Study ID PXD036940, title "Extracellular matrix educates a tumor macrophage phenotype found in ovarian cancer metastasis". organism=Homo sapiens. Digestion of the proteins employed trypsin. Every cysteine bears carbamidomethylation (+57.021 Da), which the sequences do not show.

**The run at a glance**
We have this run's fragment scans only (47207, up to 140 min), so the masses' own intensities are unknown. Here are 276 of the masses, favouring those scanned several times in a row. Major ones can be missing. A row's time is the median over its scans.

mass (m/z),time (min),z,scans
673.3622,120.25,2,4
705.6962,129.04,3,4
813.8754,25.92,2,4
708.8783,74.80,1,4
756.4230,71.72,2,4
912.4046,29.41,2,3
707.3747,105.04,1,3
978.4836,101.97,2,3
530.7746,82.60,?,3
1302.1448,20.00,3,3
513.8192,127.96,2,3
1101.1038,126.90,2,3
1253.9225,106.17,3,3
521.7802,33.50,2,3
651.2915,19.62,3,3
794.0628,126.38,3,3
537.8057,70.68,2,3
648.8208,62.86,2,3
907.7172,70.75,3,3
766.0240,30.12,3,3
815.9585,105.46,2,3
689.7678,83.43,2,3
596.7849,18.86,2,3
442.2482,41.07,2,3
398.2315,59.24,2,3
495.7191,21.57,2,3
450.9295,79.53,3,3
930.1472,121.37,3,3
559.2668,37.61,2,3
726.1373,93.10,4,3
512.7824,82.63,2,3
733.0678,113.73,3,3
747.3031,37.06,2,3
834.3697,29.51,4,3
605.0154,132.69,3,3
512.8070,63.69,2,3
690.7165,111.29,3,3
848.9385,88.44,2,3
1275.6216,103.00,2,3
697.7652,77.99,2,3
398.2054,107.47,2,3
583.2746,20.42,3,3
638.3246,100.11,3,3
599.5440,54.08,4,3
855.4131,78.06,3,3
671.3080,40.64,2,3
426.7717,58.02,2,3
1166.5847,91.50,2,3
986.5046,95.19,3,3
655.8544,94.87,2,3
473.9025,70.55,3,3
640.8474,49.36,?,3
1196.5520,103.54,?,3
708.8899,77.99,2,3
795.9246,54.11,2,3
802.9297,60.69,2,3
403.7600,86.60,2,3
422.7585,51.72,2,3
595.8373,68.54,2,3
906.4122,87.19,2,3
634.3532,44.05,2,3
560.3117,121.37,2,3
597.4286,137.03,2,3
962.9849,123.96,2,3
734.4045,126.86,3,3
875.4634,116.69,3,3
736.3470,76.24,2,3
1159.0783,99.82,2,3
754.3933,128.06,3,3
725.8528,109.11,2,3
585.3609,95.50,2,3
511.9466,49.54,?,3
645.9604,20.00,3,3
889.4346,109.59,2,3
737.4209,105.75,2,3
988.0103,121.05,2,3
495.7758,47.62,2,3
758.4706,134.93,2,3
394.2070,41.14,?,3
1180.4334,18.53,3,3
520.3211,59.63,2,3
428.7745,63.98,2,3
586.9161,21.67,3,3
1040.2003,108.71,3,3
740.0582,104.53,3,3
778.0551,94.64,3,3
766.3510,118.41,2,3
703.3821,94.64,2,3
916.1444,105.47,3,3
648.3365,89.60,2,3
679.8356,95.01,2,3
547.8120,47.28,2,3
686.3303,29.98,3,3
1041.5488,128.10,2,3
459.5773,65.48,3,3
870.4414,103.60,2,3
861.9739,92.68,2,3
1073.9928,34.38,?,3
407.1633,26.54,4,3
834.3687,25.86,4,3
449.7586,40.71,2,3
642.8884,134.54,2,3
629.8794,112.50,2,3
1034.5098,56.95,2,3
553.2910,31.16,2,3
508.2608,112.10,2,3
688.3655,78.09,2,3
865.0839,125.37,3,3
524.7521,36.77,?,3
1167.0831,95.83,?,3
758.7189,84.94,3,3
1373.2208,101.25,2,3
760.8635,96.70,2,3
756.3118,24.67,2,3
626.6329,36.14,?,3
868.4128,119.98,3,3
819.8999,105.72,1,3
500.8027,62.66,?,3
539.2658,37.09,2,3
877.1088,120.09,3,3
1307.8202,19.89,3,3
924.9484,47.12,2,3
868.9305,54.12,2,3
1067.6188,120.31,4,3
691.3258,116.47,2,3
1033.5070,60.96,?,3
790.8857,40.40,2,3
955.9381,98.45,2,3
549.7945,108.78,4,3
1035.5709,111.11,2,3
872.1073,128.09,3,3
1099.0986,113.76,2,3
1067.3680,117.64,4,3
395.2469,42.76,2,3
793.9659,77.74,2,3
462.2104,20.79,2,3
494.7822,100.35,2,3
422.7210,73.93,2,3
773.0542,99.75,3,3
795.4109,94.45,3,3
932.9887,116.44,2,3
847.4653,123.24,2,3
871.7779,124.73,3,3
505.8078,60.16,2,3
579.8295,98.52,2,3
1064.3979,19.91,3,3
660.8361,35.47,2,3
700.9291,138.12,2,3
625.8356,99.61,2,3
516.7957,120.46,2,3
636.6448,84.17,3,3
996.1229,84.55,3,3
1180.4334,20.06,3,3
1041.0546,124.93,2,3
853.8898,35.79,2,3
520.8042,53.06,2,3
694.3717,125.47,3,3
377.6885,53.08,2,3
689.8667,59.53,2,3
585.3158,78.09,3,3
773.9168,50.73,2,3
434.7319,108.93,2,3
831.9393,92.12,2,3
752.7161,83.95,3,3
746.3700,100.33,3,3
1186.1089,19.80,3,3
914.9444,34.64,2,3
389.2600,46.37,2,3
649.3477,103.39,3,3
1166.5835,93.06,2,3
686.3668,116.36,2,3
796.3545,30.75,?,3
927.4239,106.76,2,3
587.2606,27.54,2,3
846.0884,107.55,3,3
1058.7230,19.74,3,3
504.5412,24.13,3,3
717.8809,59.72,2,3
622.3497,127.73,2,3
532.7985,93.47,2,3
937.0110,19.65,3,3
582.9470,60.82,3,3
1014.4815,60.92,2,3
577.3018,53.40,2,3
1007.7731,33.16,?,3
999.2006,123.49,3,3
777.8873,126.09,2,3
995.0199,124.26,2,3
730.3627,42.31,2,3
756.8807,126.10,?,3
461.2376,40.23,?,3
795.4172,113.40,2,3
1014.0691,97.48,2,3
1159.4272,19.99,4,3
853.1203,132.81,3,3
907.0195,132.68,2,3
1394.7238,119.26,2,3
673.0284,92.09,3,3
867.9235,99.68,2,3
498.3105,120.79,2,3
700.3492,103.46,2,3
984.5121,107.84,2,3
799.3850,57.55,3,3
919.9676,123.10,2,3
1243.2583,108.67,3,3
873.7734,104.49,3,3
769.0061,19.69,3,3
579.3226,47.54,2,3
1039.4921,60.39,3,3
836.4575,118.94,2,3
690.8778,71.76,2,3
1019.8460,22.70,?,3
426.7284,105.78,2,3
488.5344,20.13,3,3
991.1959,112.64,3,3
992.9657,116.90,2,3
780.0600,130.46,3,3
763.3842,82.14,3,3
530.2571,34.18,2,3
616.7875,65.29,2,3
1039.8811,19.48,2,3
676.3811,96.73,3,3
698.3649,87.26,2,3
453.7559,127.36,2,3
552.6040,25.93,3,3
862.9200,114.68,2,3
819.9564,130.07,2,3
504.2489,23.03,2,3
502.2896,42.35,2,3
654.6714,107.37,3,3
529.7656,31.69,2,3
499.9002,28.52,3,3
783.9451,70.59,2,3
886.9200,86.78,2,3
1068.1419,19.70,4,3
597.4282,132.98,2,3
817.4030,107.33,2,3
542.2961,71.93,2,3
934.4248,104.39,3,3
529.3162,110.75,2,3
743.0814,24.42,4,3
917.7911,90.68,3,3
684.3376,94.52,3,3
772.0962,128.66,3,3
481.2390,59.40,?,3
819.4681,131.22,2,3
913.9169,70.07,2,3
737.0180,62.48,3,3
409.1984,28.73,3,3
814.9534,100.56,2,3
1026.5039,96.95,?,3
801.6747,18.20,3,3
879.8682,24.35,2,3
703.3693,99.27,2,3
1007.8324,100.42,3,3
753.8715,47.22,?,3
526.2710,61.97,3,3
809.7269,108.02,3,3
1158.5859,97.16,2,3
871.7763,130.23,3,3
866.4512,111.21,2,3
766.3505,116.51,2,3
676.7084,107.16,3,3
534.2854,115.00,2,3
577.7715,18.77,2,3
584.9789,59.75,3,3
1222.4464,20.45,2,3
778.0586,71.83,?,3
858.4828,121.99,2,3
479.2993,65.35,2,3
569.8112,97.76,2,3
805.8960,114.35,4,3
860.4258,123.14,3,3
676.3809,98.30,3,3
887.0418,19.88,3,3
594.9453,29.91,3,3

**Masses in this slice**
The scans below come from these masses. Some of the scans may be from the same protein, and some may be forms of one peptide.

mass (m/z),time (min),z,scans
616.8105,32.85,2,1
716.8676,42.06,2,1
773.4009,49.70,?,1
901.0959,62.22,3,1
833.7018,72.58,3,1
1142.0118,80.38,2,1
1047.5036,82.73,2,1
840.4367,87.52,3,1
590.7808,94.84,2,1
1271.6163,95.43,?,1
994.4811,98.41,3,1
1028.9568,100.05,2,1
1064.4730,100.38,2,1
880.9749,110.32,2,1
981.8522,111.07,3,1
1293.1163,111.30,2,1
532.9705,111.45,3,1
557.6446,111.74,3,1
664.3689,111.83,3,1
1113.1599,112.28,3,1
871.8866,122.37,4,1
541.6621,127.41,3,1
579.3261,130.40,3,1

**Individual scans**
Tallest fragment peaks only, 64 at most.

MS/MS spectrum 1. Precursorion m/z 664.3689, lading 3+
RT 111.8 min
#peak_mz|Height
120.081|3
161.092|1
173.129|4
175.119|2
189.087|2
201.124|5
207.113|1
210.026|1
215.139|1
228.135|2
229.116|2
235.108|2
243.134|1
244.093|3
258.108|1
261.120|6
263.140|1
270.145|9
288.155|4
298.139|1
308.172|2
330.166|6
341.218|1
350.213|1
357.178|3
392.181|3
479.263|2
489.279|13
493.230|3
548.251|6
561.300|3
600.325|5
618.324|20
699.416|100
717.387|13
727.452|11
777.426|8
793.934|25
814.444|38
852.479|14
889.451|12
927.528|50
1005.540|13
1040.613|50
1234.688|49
Candidate peptides:
  TSVVQEIGHLIDPIATAAR - 0.99
From: Talin-2 (TLN2, Q9Y4G6)
Marked peaks: a(2) = 161.092, y(1) = 175.119, b(2) = 189.087, internal-ID-CO = 201.124, internal-EI-CO = 215.139, internal-VQ = 228.135, internal-ID = 229.116, internal-EI = 243.134, internal-QE = 258.108, b(3)-H2O = 270.145, b(3) = 288.155, internal-IGH = 308.172, y(7)++ = 350.213, internal-VQE = 357.178, internal-HLID = 479.263, y(5) = 489.279, y(7) = 699.416, y(15)-H2O++ = 793.934, y(16)++ = 852.479, y(9) = 927.528, y(10) = 1040.613, y(12) = 1234.688

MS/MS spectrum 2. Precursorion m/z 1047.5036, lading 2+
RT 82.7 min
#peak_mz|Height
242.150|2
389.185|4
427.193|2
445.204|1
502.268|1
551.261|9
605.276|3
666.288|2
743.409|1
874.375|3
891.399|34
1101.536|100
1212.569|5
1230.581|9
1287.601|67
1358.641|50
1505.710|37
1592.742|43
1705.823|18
Candidate peptides:
  IQM[+15.9949]LSFAGEPLPQN[+0.9840]SSMAR - 0.95
From: Amine oxidase [copper-containing] 3 (AOC3, Q16853)
Marked peaks: b(2) = 242.150, b(3) = 389.185, b(4) = 502.268, y(5) = 551.261, y(6) = 666.288, b(7)-CH4SO = 743.409, y(8)-NH3 = 874.375, y(8) = 891.399, y(10) = 1101.536, y(11)-H2O = 1212.569, y(11) = 1230.581, y(12) = 1287.601, y(13) = 1358.641, y(14) = 1505.710, y(15) = 1592.742, y(16) = 1705.823

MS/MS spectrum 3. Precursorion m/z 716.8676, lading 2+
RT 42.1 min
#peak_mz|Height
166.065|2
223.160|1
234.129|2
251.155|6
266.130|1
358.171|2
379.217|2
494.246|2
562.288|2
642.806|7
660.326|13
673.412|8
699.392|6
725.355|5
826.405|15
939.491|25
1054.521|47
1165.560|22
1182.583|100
Candidate peptides:
  IHQNITYQVCR picked at isotope +1 - 0.90
Marked peaks: a(2) = 223.160, b(2) = 251.155, b(3) = 379.217, y(4) = 562.288, y(5) = 725.355, y(6) = 826.405, y(7) = 939.491

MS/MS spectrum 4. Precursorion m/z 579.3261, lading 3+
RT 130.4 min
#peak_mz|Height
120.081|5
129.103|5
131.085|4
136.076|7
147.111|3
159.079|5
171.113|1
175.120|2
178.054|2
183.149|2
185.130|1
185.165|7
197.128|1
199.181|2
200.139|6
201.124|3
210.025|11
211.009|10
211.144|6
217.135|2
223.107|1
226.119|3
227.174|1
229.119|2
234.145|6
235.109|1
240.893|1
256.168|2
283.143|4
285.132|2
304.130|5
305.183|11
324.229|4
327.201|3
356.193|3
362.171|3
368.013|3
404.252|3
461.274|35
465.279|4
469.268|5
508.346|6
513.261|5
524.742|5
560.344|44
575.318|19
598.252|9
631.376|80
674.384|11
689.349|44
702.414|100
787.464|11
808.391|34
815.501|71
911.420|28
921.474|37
Candidate peptides:
  ASYFEPLILAAVGVASK - 0.99
From: Talin-2 (TLN2, Q9Y4G6)
Marked peaks: imm(F) = 120.081, y(1)-H2O = 129.103, imm(Y) = 136.076, y(1) = 147.111, b(2) = 159.079, internal-AV = 171.113, internal-PL-CO = 183.149, internal-LA = 185.130, internal-LI-CO = 199.181, internal-PL = 211.144, internal-LI = 227.174, y(2) = 234.145, internal-LAA = 256.168, b(3)-H2O = 304.130, y(3) = 305.183, internal-PLI = 324.229, internal-AVGV = 327.201, y(4) = 404.252, y(5) = 461.274, internal-PLILA = 508.346, y(6) = 560.344, b(5) = 598.252, y(7) = 631.376, y(8) = 702.414, b(7) = 808.391, y(9) = 815.501, b(8) = 921.474

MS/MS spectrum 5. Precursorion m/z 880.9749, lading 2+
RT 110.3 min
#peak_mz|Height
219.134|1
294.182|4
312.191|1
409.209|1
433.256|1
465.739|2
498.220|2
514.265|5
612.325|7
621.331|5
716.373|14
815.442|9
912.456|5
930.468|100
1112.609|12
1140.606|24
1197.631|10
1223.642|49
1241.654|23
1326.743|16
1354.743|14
Candidate peptides:
  YRIPADVDPLTITSSL - 0.99
From: Alpha-crystallin B chain (CRYAB, P02511)
Marked peaks: y(2) = 219.134, internal-PLT-H2O = 294.182, internal-PLT = 312.191, b(3) = 433.256, b(8)++ = 465.739, internal-PADVD = 498.220, b(9)++ = 514.265, b(11)-H2O++ = 612.325, b(6) = 716.373, b(7) = 815.442, b(8)-H2O = 912.456, b(8) = 930.468, a(10) = 1112.609, b(10) = 1140.606, b(11)-H2O = 1223.642, b(11) = 1241.654, a(12) = 1326.743, b(12) = 1354.743

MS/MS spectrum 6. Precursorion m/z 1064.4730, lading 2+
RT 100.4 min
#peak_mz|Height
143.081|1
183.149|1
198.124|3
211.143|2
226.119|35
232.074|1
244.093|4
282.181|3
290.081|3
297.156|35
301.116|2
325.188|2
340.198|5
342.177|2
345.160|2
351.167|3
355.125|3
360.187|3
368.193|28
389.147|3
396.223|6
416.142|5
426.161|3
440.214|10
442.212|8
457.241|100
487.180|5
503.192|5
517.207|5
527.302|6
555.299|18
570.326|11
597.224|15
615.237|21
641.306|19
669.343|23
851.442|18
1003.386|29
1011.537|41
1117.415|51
Candidate peptides:
  GDQDAGACEVNPLACLPQAAA - 0.90
From: Amine oxidase [copper-containing] 3 (AOC3, Q16853)
Marked peaks: y(2)-H2O = 143.081, internal-PL-CO = 183.149, internal-PQ-CO = 198.124, internal-PL = 211.143, internal-PQ = 226.119, internal-AC = 232.074, internal-DQ = 244.093, internal-PLA = 282.181, internal-CE = 290.081, internal-PQA = 297.156, b(3) = 301.116, internal-NPL = 325.188, y(4)-H2O = 342.177, internal-LAC = 345.160, y(4) = 360.187, internal-PQAA = 368.193, internal-CEV = 389.147, internal-NPLA = 396.223, b(4) = 416.142, y(5)-NH3 = 440.214, internal-PLAC = 442.212, y(5) = 457.241, b(5) = 487.180, internal-CEVN = 503.192, internal-PLACL = 555.299, y(6) = 570.326, b(7)-H2O = 597.224, b(7) = 615.237, b(10) = 1003.386, y(10) = 1011.537, b(11) = 1117.415

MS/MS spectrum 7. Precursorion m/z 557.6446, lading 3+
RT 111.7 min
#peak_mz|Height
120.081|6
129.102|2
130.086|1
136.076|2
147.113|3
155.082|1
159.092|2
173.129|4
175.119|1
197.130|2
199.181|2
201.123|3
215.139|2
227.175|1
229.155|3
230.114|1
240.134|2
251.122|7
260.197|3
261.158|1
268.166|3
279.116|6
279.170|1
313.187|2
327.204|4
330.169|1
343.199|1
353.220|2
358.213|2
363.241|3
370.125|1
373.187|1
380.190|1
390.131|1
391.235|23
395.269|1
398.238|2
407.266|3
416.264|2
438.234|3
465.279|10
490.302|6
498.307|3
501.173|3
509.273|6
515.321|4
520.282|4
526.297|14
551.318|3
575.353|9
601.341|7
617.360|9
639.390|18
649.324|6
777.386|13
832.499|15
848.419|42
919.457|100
Candidate peptides:
  VGGIAQIIAAQEEMLK - 0.99
From: Talin-2 (TLN2, Q9Y4G6)
Marked peaks: a(2) = 129.102, y(1)-NH3 = 130.086, y(1) = 147.113, internal-II-CO = 199.181, internal-II = 227.175, y(2) = 260.197, internal-IAQ = 313.187, b(4) = 327.204, y(6)-H2O++ = 380.190, internal-EEM = 390.131, y(3) = 391.235, b(5) = 398.238, a(6) = 498.307, b(6)-NH3 = 509.273, y(4) = 520.282, b(6) = 526.297, b(7) = 639.390, y(5) = 649.324, y(6) = 777.386, y(7) = 848.419, y(8) = 919.457

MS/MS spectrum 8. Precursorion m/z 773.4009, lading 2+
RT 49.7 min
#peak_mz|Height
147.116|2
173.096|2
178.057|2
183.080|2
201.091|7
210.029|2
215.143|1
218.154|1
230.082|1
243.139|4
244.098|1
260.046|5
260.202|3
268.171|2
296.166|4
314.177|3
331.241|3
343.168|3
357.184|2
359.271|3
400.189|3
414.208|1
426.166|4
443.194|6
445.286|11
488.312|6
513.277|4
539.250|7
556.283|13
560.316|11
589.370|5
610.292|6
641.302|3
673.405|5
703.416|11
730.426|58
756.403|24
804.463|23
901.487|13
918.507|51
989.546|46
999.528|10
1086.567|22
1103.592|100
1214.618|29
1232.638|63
Candidate peptides:
  EALENANTNTEVLK - 0.90
From: Charged multivesicular body protein 4b (CHMP4B, Q9H444)
Marked peaks: y(1) = 147.116, a(2) = 173.096, b(2)-H2O = 183.080, b(2) = 201.091, internal-LE-CO = 215.143, internal-LE = 243.139, internal-EN = 244.098, y(2) = 260.202, b(3)-H2O = 296.166, b(3) = 314.177, internal-LEN = 357.184, y(3) = 359.271, y(5) = 589.370, b(6)-H2O = 610.292, y(6) = 703.416, y(7) = 804.463, y(8)-NH3 = 901.487, y(8) = 918.507, y(9) = 989.546, y(10)-NH3 = 1086.567, y(10) = 1103.592, y(11)-H2O = 1214.618, y(11) = 1232.638

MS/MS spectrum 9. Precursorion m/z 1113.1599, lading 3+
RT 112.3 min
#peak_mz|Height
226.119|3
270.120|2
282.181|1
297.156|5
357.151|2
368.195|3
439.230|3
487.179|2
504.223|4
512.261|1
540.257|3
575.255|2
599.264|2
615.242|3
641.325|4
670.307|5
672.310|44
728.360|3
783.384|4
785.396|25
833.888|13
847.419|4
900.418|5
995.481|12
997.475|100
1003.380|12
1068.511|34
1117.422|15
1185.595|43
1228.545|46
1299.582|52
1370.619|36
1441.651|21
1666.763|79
Compared with scan 6, the neutral mass is about 1209.53 Da heavier. Shared peaks include scan 6's b(5), b(7), b(10) and b(11). Moved by the same mass: that scan's y(5) to 1666.763 (y(17) here).
Candidate peptides:
  GDQDAGACEVNPLACLPQAAACAPDLPAFSHGG - 0.99
From: Amine oxidase [copper-containing] 3 (AOC3, Q16853)
Marked peaks: internal-PQ = 226.119, y(3) = 270.120, internal-PLA = 282.181, internal-PQA = 297.156, y(4) = 357.151, internal-PQAA = 368.195, internal-PQAAA = 439.230, b(5) = 487.179, y(5) = 504.223, internal-PAFSH = 540.257, y(6) = 575.255, internal-PQAAAC = 599.264, b(7) = 615.242, internal-PDLPAF = 641.325, y(7) = 672.310, y(8) = 785.396, y(17)++ = 833.888, y(9) = 900.418, y(10) = 997.475, b(10) = 1003.380, y(11) = 1068.511, b(11) = 1117.422, y(12) = 1228.545, y(13) = 1299.582, y(14) = 1370.619, y(15) = 1441.651, y(17) = 1666.763

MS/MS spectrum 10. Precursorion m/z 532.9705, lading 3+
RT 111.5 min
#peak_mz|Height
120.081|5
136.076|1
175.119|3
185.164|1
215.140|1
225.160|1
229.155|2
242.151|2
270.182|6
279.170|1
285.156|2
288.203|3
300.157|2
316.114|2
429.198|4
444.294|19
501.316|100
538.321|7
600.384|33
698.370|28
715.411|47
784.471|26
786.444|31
Candidate peptides:
  VGILGEELADVGGVLR - 0.99
From: Scavenger receptor class A member 5 (SCARA5, Q6ZMJ2)
Marked peaks: y(1) = 175.119, b(3) = 270.182, y(2) = 288.203, internal-LGE = 300.157, internal-GEE = 316.114, internal-LGEE = 429.198, y(4) = 444.294, y(5) = 501.316, y(6) = 600.384, b(7) = 698.370, y(7) = 715.411, y(8) = 786.444

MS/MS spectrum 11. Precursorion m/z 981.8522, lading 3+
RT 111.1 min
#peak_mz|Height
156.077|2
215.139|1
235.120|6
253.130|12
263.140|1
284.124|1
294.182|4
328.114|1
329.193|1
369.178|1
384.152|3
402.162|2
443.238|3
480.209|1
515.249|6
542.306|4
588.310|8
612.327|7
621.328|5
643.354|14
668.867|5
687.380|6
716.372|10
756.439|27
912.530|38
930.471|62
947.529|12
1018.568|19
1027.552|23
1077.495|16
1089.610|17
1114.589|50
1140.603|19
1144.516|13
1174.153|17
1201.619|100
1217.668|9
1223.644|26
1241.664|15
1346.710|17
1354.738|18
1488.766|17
Compared with scan 5, this peptide measures about 1182.60 Da heavier. The peaks in common include scan 5's b(6), b(8), b(10), b(11) and b(12).
Candidate peptides:
  YRIPADVDPLTITSSLSSDGVLTVNGPR - 0.99
From: Alpha-crystallin B chain (CRYAB, P02511)
Marked peaks: internal-LT = 215.139, y(5)-NH3++ = 263.140, internal-PAD = 284.124, y(3) = 329.193, y(4) = 443.238, y(5) = 542.306, b(11)-H2O++ = 612.327, b(11)++ = 621.328, y(6) = 643.354, b(12)-H2O++ = 668.867, b(6) = 716.372, y(7) = 756.439, y(9) = 912.530, b(8) = 930.471, y(11) = 1114.589, b(10) = 1140.603, y(12) = 1201.619, b(11)-H2O = 1223.644, b(11) = 1241.664, b(12) = 1354.738, y(15) = 1488.766

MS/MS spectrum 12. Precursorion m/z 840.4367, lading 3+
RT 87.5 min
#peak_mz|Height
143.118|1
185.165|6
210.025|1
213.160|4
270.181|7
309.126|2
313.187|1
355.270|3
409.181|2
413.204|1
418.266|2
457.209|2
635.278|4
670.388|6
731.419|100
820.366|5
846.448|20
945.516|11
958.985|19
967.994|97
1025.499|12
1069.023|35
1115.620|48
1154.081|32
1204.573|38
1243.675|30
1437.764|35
Candidate peptides:
  LVGISDPNSQAGHQGLVDPIQFAR - 0.90
From: Talin-2 (TLN2, Q9Y4G6)
Marked peaks: a(2) = 185.165, b(2) = 213.160, b(3) = 270.181, internal-ISDP = 413.204, y(6) = 731.419, y(7) = 846.448, y(8) = 945.516, y(18)-H2O++ = 958.985, y(18)++ = 967.994, y(19)++ = 1025.499, y(20)++ = 1069.023, y(10) = 1115.620, y(22)++ = 1154.081, y(11) = 1243.675, y(13) = 1437.764

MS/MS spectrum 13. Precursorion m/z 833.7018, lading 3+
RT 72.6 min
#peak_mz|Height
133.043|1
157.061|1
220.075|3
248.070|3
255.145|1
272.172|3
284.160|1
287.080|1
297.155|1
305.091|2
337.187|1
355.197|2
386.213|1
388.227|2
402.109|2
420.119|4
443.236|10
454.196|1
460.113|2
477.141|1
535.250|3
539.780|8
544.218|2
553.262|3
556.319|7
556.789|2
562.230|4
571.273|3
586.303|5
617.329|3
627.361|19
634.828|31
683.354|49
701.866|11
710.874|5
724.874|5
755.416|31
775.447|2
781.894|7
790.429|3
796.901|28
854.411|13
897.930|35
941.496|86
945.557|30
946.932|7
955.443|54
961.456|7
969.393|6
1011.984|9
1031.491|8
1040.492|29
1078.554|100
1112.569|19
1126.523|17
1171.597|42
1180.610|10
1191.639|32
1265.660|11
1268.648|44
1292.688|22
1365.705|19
Candidate peptides:
  CSGDGLDSDGN[+0.9840]QTLHWQAIGNPR - 0.85
  CSGDGLDSDGNQ[+0.9840]TLHWQAIGNPR - 0.10
From: Somatomedin-B and thrombospondin type-1 domain-containing protein (SBSPON, Q8IVN8)
Marked peaks (top candidate): a(1) = 133.043, a(2) = 220.075, b(2) = 248.070, y(2)-NH3 = 255.145, y(2) = 272.172, b(3)-H2O = 287.080, b(3) = 305.091, y(3) = 386.213, b(4)-H2O = 402.109, b(4) = 420.119, y(4) = 443.236, b(5) = 477.141, y(9)++ = 539.780, y(5) = 556.319, y(6) = 627.361, y(12)-H2O++ = 701.866, y(12)++ = 710.874, y(7) = 755.416, y(14)++ = 796.901, y(15)++ = 854.411, y(16)++ = 897.930, y(8) = 941.496, y(17)-NH3++ = 946.932, y(17)++ = 955.443, y(18)++ = 1011.984, y(19)-H2O++ = 1031.491, y(19)++ = 1040.492, y(9) = 1078.554, y(21)++ = 1126.523, y(10) = 1191.639, y(11) = 1292.688

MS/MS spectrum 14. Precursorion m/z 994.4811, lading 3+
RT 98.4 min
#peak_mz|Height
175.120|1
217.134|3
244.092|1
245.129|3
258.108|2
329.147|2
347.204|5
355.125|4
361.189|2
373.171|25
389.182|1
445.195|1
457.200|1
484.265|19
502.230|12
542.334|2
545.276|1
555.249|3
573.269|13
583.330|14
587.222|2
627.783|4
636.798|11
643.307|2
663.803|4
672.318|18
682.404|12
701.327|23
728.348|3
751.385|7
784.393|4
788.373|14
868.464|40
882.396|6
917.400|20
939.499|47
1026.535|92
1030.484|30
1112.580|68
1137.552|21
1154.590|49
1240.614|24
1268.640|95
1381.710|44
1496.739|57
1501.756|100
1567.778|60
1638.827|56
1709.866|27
Candidate peptides:
  PFQEAQSELNQAAADLNQSAGEVVHATR - 0.99
From: Talin-2 (TLN2, Q9Y4G6)
Marked peaks: y(1) = 175.120, a(2) = 217.134, b(2) = 245.129, internal-QE = 258.108, internal-QEA = 329.147, y(3) = 347.204, internal-QEAQ = 457.200, y(4) = 484.265, b(4) = 502.230, a(5) = 545.276, b(5)-H2O = 555.249, b(5) = 573.269, y(5) = 583.330, y(6) = 682.404, b(6) = 701.327, y(15)++ = 784.393, y(8) = 868.464, b(8) = 917.400, y(9) = 939.499, y(10) = 1026.535, b(9) = 1030.484, y(11)-NH3 = 1137.552, y(11) = 1154.590, y(24)++ = 1240.614, y(12) = 1268.640, y(13) = 1381.710, y(14) = 1496.739, y(15) = 1567.778, y(16) = 1638.827, y(17) = 1709.866

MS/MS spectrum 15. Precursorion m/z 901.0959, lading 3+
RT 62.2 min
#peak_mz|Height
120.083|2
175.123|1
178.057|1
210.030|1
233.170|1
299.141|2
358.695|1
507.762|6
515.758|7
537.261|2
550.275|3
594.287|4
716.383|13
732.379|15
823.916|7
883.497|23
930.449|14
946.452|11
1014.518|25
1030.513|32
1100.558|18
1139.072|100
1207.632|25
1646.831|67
Candidate peptides:
  AKSHGSQCGFCTPGIVMSMYTLLR - 0.60
From: Xanthine dehydrogenase/oxidase (XDH, P47989), if the peptide is right
Marked peaks: imm(F) = 120.083, y(1) = 175.123, y(8)++ = 507.762, b(6)-H2O = 550.275, y(13)-H2O++ = 732.379, y(7) = 883.497, y(8) = 1014.518

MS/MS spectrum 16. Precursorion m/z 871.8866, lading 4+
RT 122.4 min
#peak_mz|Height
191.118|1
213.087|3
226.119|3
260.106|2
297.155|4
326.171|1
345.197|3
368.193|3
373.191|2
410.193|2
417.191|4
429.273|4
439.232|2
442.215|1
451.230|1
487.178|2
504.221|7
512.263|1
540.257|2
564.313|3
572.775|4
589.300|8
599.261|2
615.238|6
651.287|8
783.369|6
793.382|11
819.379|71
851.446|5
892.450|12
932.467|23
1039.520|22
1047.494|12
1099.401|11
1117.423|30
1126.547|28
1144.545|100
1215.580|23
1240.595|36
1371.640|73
Compared with scan 9, this peptide measures about 147.06 Da heavier. Recurring here: scan 9's b(5), b(7) and b(11). Moved by the same mass: scan 9's y(3) to 417.191 (y(4) here), y(4) to 504.221 (y(5) here), y(5) to 651.287 (y(6) here), y(7) to 819.379 (y(8) here), y(8) to 932.467 (y(9) here).
Candidate peptides:
  GDQDAGACEVNPLACLPQAAACAPDLPAFSHGGF - 0.90
From: Amine oxidase [copper-containing] 3 (AOC3, Q16853)
Marked peaks: internal-PD = 213.087, internal-PQ = 226.119, internal-PQA = 297.155, internal-PDL = 326.171, internal-PQAA = 368.193, y(8)++ = 410.193, y(4) = 417.191, internal-PQAAA = 439.232, internal-PLAC = 442.215, b(5) = 487.178, y(5) = 504.221, internal-PAFSH = 540.257, y(11)++ = 572.775, internal-PQAAAC = 599.261, b(7) = 615.238, y(6) = 651.287, y(8) = 819.379, y(9) = 932.467, y(10) = 1047.494, b(11) = 1117.423, y(11) = 1144.545, y(12) = 1215.580

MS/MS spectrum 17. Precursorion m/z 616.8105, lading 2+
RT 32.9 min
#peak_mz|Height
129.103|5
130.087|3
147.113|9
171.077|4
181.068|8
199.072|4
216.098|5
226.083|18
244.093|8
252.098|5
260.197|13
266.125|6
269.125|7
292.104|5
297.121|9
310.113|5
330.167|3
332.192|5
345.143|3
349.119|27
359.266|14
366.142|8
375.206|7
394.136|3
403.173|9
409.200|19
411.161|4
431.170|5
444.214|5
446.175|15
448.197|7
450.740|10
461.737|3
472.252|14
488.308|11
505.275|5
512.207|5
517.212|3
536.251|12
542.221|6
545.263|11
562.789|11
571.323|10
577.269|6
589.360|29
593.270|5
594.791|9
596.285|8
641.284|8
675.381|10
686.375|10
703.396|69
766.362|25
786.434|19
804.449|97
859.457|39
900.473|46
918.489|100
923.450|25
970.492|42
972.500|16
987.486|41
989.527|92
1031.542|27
Relative to scan 8, this peptide measures about 313.18 Da lighter. Recurring here: scan 8's y(1), y(2), y(3), y(5), y(7), y(8) and y(9).
Candidate peptides:
  ENANTNTEVLK - 0.99
From: Charged multivesicular body protein 4b (CHMP4B, Q9H444) (or a close relative)
Marked peaks: y(1)-H2O = 129.103, y(1)-NH3 = 130.087, y(1) = 147.113, a(2) = 216.098, b(2)-H2O = 226.083, b(2) = 244.093, y(2) = 260.197, b(3)-H2O = 297.121, internal-TEV = 330.167, internal-NTE = 345.143, y(3) = 359.266, b(4)-H2O = 411.161, internal-NTEV = 444.214, y(8)-H2O++ = 450.740, y(4) = 488.308, b(5)-H2O = 512.207, y(5) = 589.360, y(6)-NH3 = 686.375, y(6) = 703.396, y(7)-H2O = 786.434, y(7) = 804.449, y(8)-H2O = 900.473, y(8) = 918.489, y(9)-NH3 = 972.500, y(9) = 989.527

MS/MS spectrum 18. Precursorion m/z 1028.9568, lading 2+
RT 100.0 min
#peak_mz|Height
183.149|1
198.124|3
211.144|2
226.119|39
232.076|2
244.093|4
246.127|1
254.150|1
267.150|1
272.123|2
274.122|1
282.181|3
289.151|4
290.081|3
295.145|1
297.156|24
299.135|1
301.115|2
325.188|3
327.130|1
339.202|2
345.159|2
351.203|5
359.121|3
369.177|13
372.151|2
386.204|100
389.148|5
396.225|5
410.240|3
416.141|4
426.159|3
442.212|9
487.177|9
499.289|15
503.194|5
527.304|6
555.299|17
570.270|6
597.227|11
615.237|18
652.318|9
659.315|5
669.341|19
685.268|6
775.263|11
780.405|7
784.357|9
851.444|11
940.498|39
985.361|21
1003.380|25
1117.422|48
Compared with scan 6, this peptide measures about 71.03 Da lighter. Shared peaks include that scan's b(3), b(4), b(5), b(7), b(10) and b(11). Shifted by that mass: scan 6's y(4) to 289.151 (y(3) here), y(5) to 386.204 (y(4) here), y(6) to 499.289 (y(5) here), y(10) to 940.498 (y(9) here).
Candidate peptides:
  GDQDAGACEVNPLACLPQAA - 0.99
From: Amine oxidase [copper-containing] 3 (AOC3, Q16853)
Marked peaks: internal-PL-CO = 183.149, internal-PQ-CO = 198.124, internal-PL = 211.144, internal-PQ = 226.119, internal-AC = 232.076, internal-DQ = 244.093, internal-CL-CO = 246.127, y(3)-NH3 = 272.123, internal-CL = 274.122, internal-PLA = 282.181, y(3) = 289.151, internal-CE = 290.081, internal-PQA = 297.156, b(3) = 301.115, internal-NPL = 325.188, internal-LPQ = 339.202, internal-LAC = 345.159, internal-DQD = 359.121, y(4)-NH3 = 369.177, internal-QDAG = 372.151, y(4) = 386.204, internal-CEV = 389.148, internal-NPLA = 396.225, internal-LPQA = 410.240, b(4) = 416.141, internal-PLAC = 442.212, b(5) = 487.177, y(5) = 499.289, internal-CEVN = 503.194, internal-PLACL = 555.299, b(7)-H2O = 597.227, b(7) = 615.237, y(6) = 659.315, b(8) = 775.263, y(9) = 940.498, b(10)-H2O = 985.361, b(10) = 1003.380, b(11) = 1117.422

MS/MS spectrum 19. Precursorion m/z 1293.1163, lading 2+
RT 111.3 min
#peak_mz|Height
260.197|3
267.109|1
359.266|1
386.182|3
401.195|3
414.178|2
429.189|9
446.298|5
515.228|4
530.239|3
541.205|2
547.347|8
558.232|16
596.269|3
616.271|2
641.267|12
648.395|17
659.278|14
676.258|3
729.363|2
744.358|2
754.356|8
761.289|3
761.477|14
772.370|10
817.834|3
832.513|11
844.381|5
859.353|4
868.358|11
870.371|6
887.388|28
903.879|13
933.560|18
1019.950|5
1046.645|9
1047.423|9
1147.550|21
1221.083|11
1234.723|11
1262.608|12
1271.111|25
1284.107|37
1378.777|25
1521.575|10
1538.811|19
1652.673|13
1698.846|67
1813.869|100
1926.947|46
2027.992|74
Candidate peptides:
  [+43.0058]-TFHETLDCCGSSTLTALTTSVLK - 0.85
From: CD81 antigen (CD81, P60033)
Marked peaks: y(2) = 260.197, internal-HE = 267.109, y(3) = 359.266, a(3) = 401.195, internal-FHE = 414.178, b(3) = 429.189, y(4) = 446.298, internal-FHET = 515.228, a(4) = 530.239, y(5) = 547.347, b(4) = 558.232, b(5)-H2O = 641.267, y(6) = 648.395, b(5) = 659.278, b(11)++ = 676.258, a(6) = 744.358, b(6)-H2O = 754.356, b(13)-H2O++ = 761.289, y(7) = 761.477, b(6) = 772.370, b(14)-H2O++ = 817.834, y(8) = 832.513, b(15)-H2O++ = 868.358, b(7) = 887.388, b(16)-H2O++ = 903.879, y(9) = 933.560, b(18)++ = 1019.950, y(10) = 1046.645, b(8) = 1047.423, y(21)++ = 1147.550, y(22)++ = 1221.083, y(12) = 1234.723, precursor-H2O++ = 1284.107, y(14) = 1378.777, b(13)-H2O = 1521.575, y(15) = 1538.811, b(14) = 1652.673, y(16) = 1698.846, y(17) = 1813.869, y(18) = 1926.947, y(19) = 2027.992

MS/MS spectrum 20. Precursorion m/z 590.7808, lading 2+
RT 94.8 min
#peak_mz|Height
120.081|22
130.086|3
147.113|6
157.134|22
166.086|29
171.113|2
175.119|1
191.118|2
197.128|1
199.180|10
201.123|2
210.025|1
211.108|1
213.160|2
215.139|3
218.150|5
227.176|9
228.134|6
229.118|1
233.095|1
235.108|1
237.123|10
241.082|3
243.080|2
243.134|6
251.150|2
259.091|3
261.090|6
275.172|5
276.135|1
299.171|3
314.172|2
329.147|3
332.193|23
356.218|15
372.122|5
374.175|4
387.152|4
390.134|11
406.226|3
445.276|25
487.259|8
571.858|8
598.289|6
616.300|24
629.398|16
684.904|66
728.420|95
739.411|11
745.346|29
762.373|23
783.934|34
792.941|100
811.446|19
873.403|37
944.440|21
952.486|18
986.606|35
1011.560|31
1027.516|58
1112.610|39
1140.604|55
Candidate peptides:
  LLEMEEQAAF - 0.99
From: Amine oxidase [copper-containing] 3 (AOC3, Q16853)
Marked peaks: imm(F) = 120.081, y(1) = 166.086, a(2) = 199.180, b(2) = 227.176, y(2) = 237.123, internal-EQA = 329.147, b(3) = 356.218, internal-EME-H2O = 372.122, internal-LEM = 374.175, internal-EEQ = 387.152, internal-EME = 390.134, b(4) = 487.259, b(5)-H2O = 598.289, b(5) = 616.300, b(6) = 745.346, b(7) = 873.403, b(8) = 944.440

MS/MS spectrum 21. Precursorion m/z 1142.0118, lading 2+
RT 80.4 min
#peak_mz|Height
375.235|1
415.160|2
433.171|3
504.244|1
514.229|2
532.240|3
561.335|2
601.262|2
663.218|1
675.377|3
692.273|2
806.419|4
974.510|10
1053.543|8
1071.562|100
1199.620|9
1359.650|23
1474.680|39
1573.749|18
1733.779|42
Candidate peptides:
  EGYTVCVDCQPPAMNSVSLR - 0.99
From: Somatomedin-B and thrombospondin type-1 domain-containing protein (SBSPON, Q8IVN8)
Marked peaks: y(3) = 375.235, b(4)-H2O = 433.171, b(5)-H2O = 532.240, y(5) = 561.335, y(6) = 675.377, b(6)-H2O = 692.273, y(7) = 806.419, y(9) = 974.510, y(10)-H2O = 1053.543, y(10) = 1071.562, y(11) = 1199.620, y(12) = 1359.650, y(13) = 1474.680, y(14) = 1573.749, y(15) = 1733.779

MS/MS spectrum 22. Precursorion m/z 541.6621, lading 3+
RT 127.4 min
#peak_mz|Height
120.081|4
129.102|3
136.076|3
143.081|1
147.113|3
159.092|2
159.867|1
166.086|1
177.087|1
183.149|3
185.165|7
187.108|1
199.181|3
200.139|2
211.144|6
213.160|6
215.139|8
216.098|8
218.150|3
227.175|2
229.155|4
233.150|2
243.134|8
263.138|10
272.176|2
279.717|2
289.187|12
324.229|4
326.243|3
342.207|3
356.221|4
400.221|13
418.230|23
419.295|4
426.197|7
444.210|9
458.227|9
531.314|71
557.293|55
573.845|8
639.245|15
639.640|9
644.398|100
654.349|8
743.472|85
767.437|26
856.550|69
Candidate peptides:
  LETNVPLLVLIEAAK - 0.99
From: Catenin alpha-1 (CTNNA1, P35221) (or a close relative)
Marked peaks: y(1)-H2O = 129.102, internal-AA = 143.081, y(1) = 147.113, internal-PL-CO = 183.149, internal-LV-CO = 185.165, internal-LL-CO = 199.181, y(2)-H2O = 200.139, internal-PL = 211.144, internal-LV = 213.160, a(2) = 215.139, internal-TN = 216.098, y(2) = 218.150, internal-LL = 227.175, b(2) = 243.134, y(3) = 289.187, internal-PLL = 324.229, internal-LLV = 326.243, internal-LIE = 356.221, y(4)-H2O = 400.221, y(4) = 418.230, internal-ETNV = 444.210, b(4) = 458.227, y(5) = 531.314, b(5) = 557.293, y(6) = 644.398, b(6) = 654.349, y(7) = 743.472, b(7) = 767.437, y(8) = 856.550

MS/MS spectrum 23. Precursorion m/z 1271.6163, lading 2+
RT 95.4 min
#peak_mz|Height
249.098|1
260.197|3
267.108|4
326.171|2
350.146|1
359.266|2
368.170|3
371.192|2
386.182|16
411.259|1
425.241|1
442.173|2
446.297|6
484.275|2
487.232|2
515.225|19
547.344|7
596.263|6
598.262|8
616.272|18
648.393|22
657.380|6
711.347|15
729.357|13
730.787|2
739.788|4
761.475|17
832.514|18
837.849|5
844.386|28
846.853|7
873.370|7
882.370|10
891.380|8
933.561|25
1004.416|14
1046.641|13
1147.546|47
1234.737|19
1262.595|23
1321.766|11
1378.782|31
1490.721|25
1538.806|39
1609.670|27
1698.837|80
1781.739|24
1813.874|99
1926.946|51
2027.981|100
Relative to scan 19, this peptide measures about 43.00 Da lighter. Recurring here: that scan's y(12), y(14), y(15), y(16), y(17), y(18), y(19) and y(21)++. Moved by the same mass: that scan's b(3) to 386.182, b(4) to 515.225, b(5) to 616.272, b(6) to 729.357, b(7) to 844.386.
Candidate peptides:
  TFHETLDCCGSSTLTALTTSVLK - 0.99
From: CD81 antigen (CD81, P60033)
Marked peaks: internal-HE-H2O = 249.098, y(2) = 260.197, internal-HE = 267.108, y(3) = 359.266, b(3)-H2O = 368.170, b(3) = 386.182, y(4) = 446.297, a(4) = 487.232, b(4) = 515.225, y(5) = 547.344, b(5)-H2O = 598.262, b(5) = 616.272, y(6) = 648.393, b(6)-H2O = 711.347, b(6) = 729.357, b(13)-H2O++ = 739.788, y(7) = 761.475, y(8) = 832.514, b(7) = 844.386, b(15)-H2O++ = 846.853, b(16)-H2O++ = 882.370, b(16)++ = 891.380, y(9) = 933.561, b(8) = 1004.416, y(10) = 1046.641, y(21)++ = 1147.546, y(12) = 1234.737, precursor-H2O++ = 1262.595, y(13) = 1321.766, y(14) = 1378.782, y(15) = 1538.806, b(14) = 1609.670, y(16) = 1698.837, b(16) = 1781.739, y(17) = 1813.874, y(18) = 1926.946, y(19) = 2027.981

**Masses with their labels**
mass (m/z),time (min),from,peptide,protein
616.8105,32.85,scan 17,ENANTNTEVLK,CHMP4B (or a close relative)
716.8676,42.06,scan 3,IHQNITYQVCR picked at isotope +1,-
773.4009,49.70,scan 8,EALENANTNTEVLK,CHMP4B
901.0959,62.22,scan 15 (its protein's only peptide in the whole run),AKSHGSQCGFCTPGIVMSMYTLLR (uncertain),"XDH, if the peptide is right (rests on one peptide)"
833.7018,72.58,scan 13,CSGDGLDSDGN[+0.9840]QTLHWQAIGNPR (site uncertain),SBSPON
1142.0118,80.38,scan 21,EGYTVCVDCQPPAMNSVSLR,SBSPON
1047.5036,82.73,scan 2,IQM[+15.9949]LSFAGEPLPQN[+0.9840]SSMAR,AOC3
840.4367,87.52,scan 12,LVGISDPNSQAGHQGLVDPIQFAR,TLN2
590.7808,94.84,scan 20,LLEMEEQAAF,AOC3
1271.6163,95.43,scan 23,TFHETLDCCGSSTLTALTTSVLK,CD81
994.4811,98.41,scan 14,PFQEAQSELNQAAADLNQSAGEVVHATR,TLN2
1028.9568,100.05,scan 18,GDQDAGACEVNPLACLPQAA,AOC3
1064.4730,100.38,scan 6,GDQDAGACEVNPLACLPQAAA,AOC3
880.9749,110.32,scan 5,YRIPADVDPLTITSSL,CRYAB
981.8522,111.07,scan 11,YRIPADVDPLTITSSLSSDGVLTVNGPR,CRYAB
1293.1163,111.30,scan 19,[+43.0058]-TFHETLDCCGSSTLTALTTSVLK,CD81
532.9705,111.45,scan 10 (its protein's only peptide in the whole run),VGILGEELADVGGVLR,SCARA5 (rests on one peptide)
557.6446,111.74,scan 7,VGGIAQIIAAQEEMLK,TLN2
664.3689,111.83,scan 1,TSVVQEIGHLIDPIATAAR,TLN2
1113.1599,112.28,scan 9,GDQDAGACEVNPLACLPQAAACAPDLPAFSHGG,AOC3
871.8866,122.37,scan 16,GDQDAGACEVNPLACLPQAAACAPDLPAFSHGGF,AOC3
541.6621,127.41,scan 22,LETNVPLLVLIEAAK,CTNNA1 (or a close relative)
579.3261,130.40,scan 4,ASYFEPLILAAVGVASK,TLN2

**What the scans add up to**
- Scans 1, 4, 7, 12 and 14: 5 peptides of Talin-2 (TLN2, Q9Y4G6). These scans cover residues 1236-1263, 1448-1471, 1705-1723, 1737-1753 and 2495-2510 of its 2542 residues.
- Scans 2, 6, 9, 16, 18 and 20: 6 peptides of Amine oxidase [copper-containing] 3 (AOC3, Q16853). These scans cover residues 568-577, 605-623 and 727-760 of its 763 residues.
- Scans 5 and 11: 2 peptides of Alpha-crystallin B chain (CRYAB, P02511). These scans cover residues 122-149 of its 175 residues.
- Scans 8 and 17: 2 peptides of Charged multivesicular body protein 4b (CHMP4B, Q9H444). These scans cover residues 94-107 of its 224 residues. 1 of the peptides could also come from a close relative.
- Scans 13 and 21: 2 peptides of Somatomedin-B and thrombospondin type-1 domain-containing protein (SBSPON, Q8IVN8). These scans cover residues 197-239 of its 264 residues.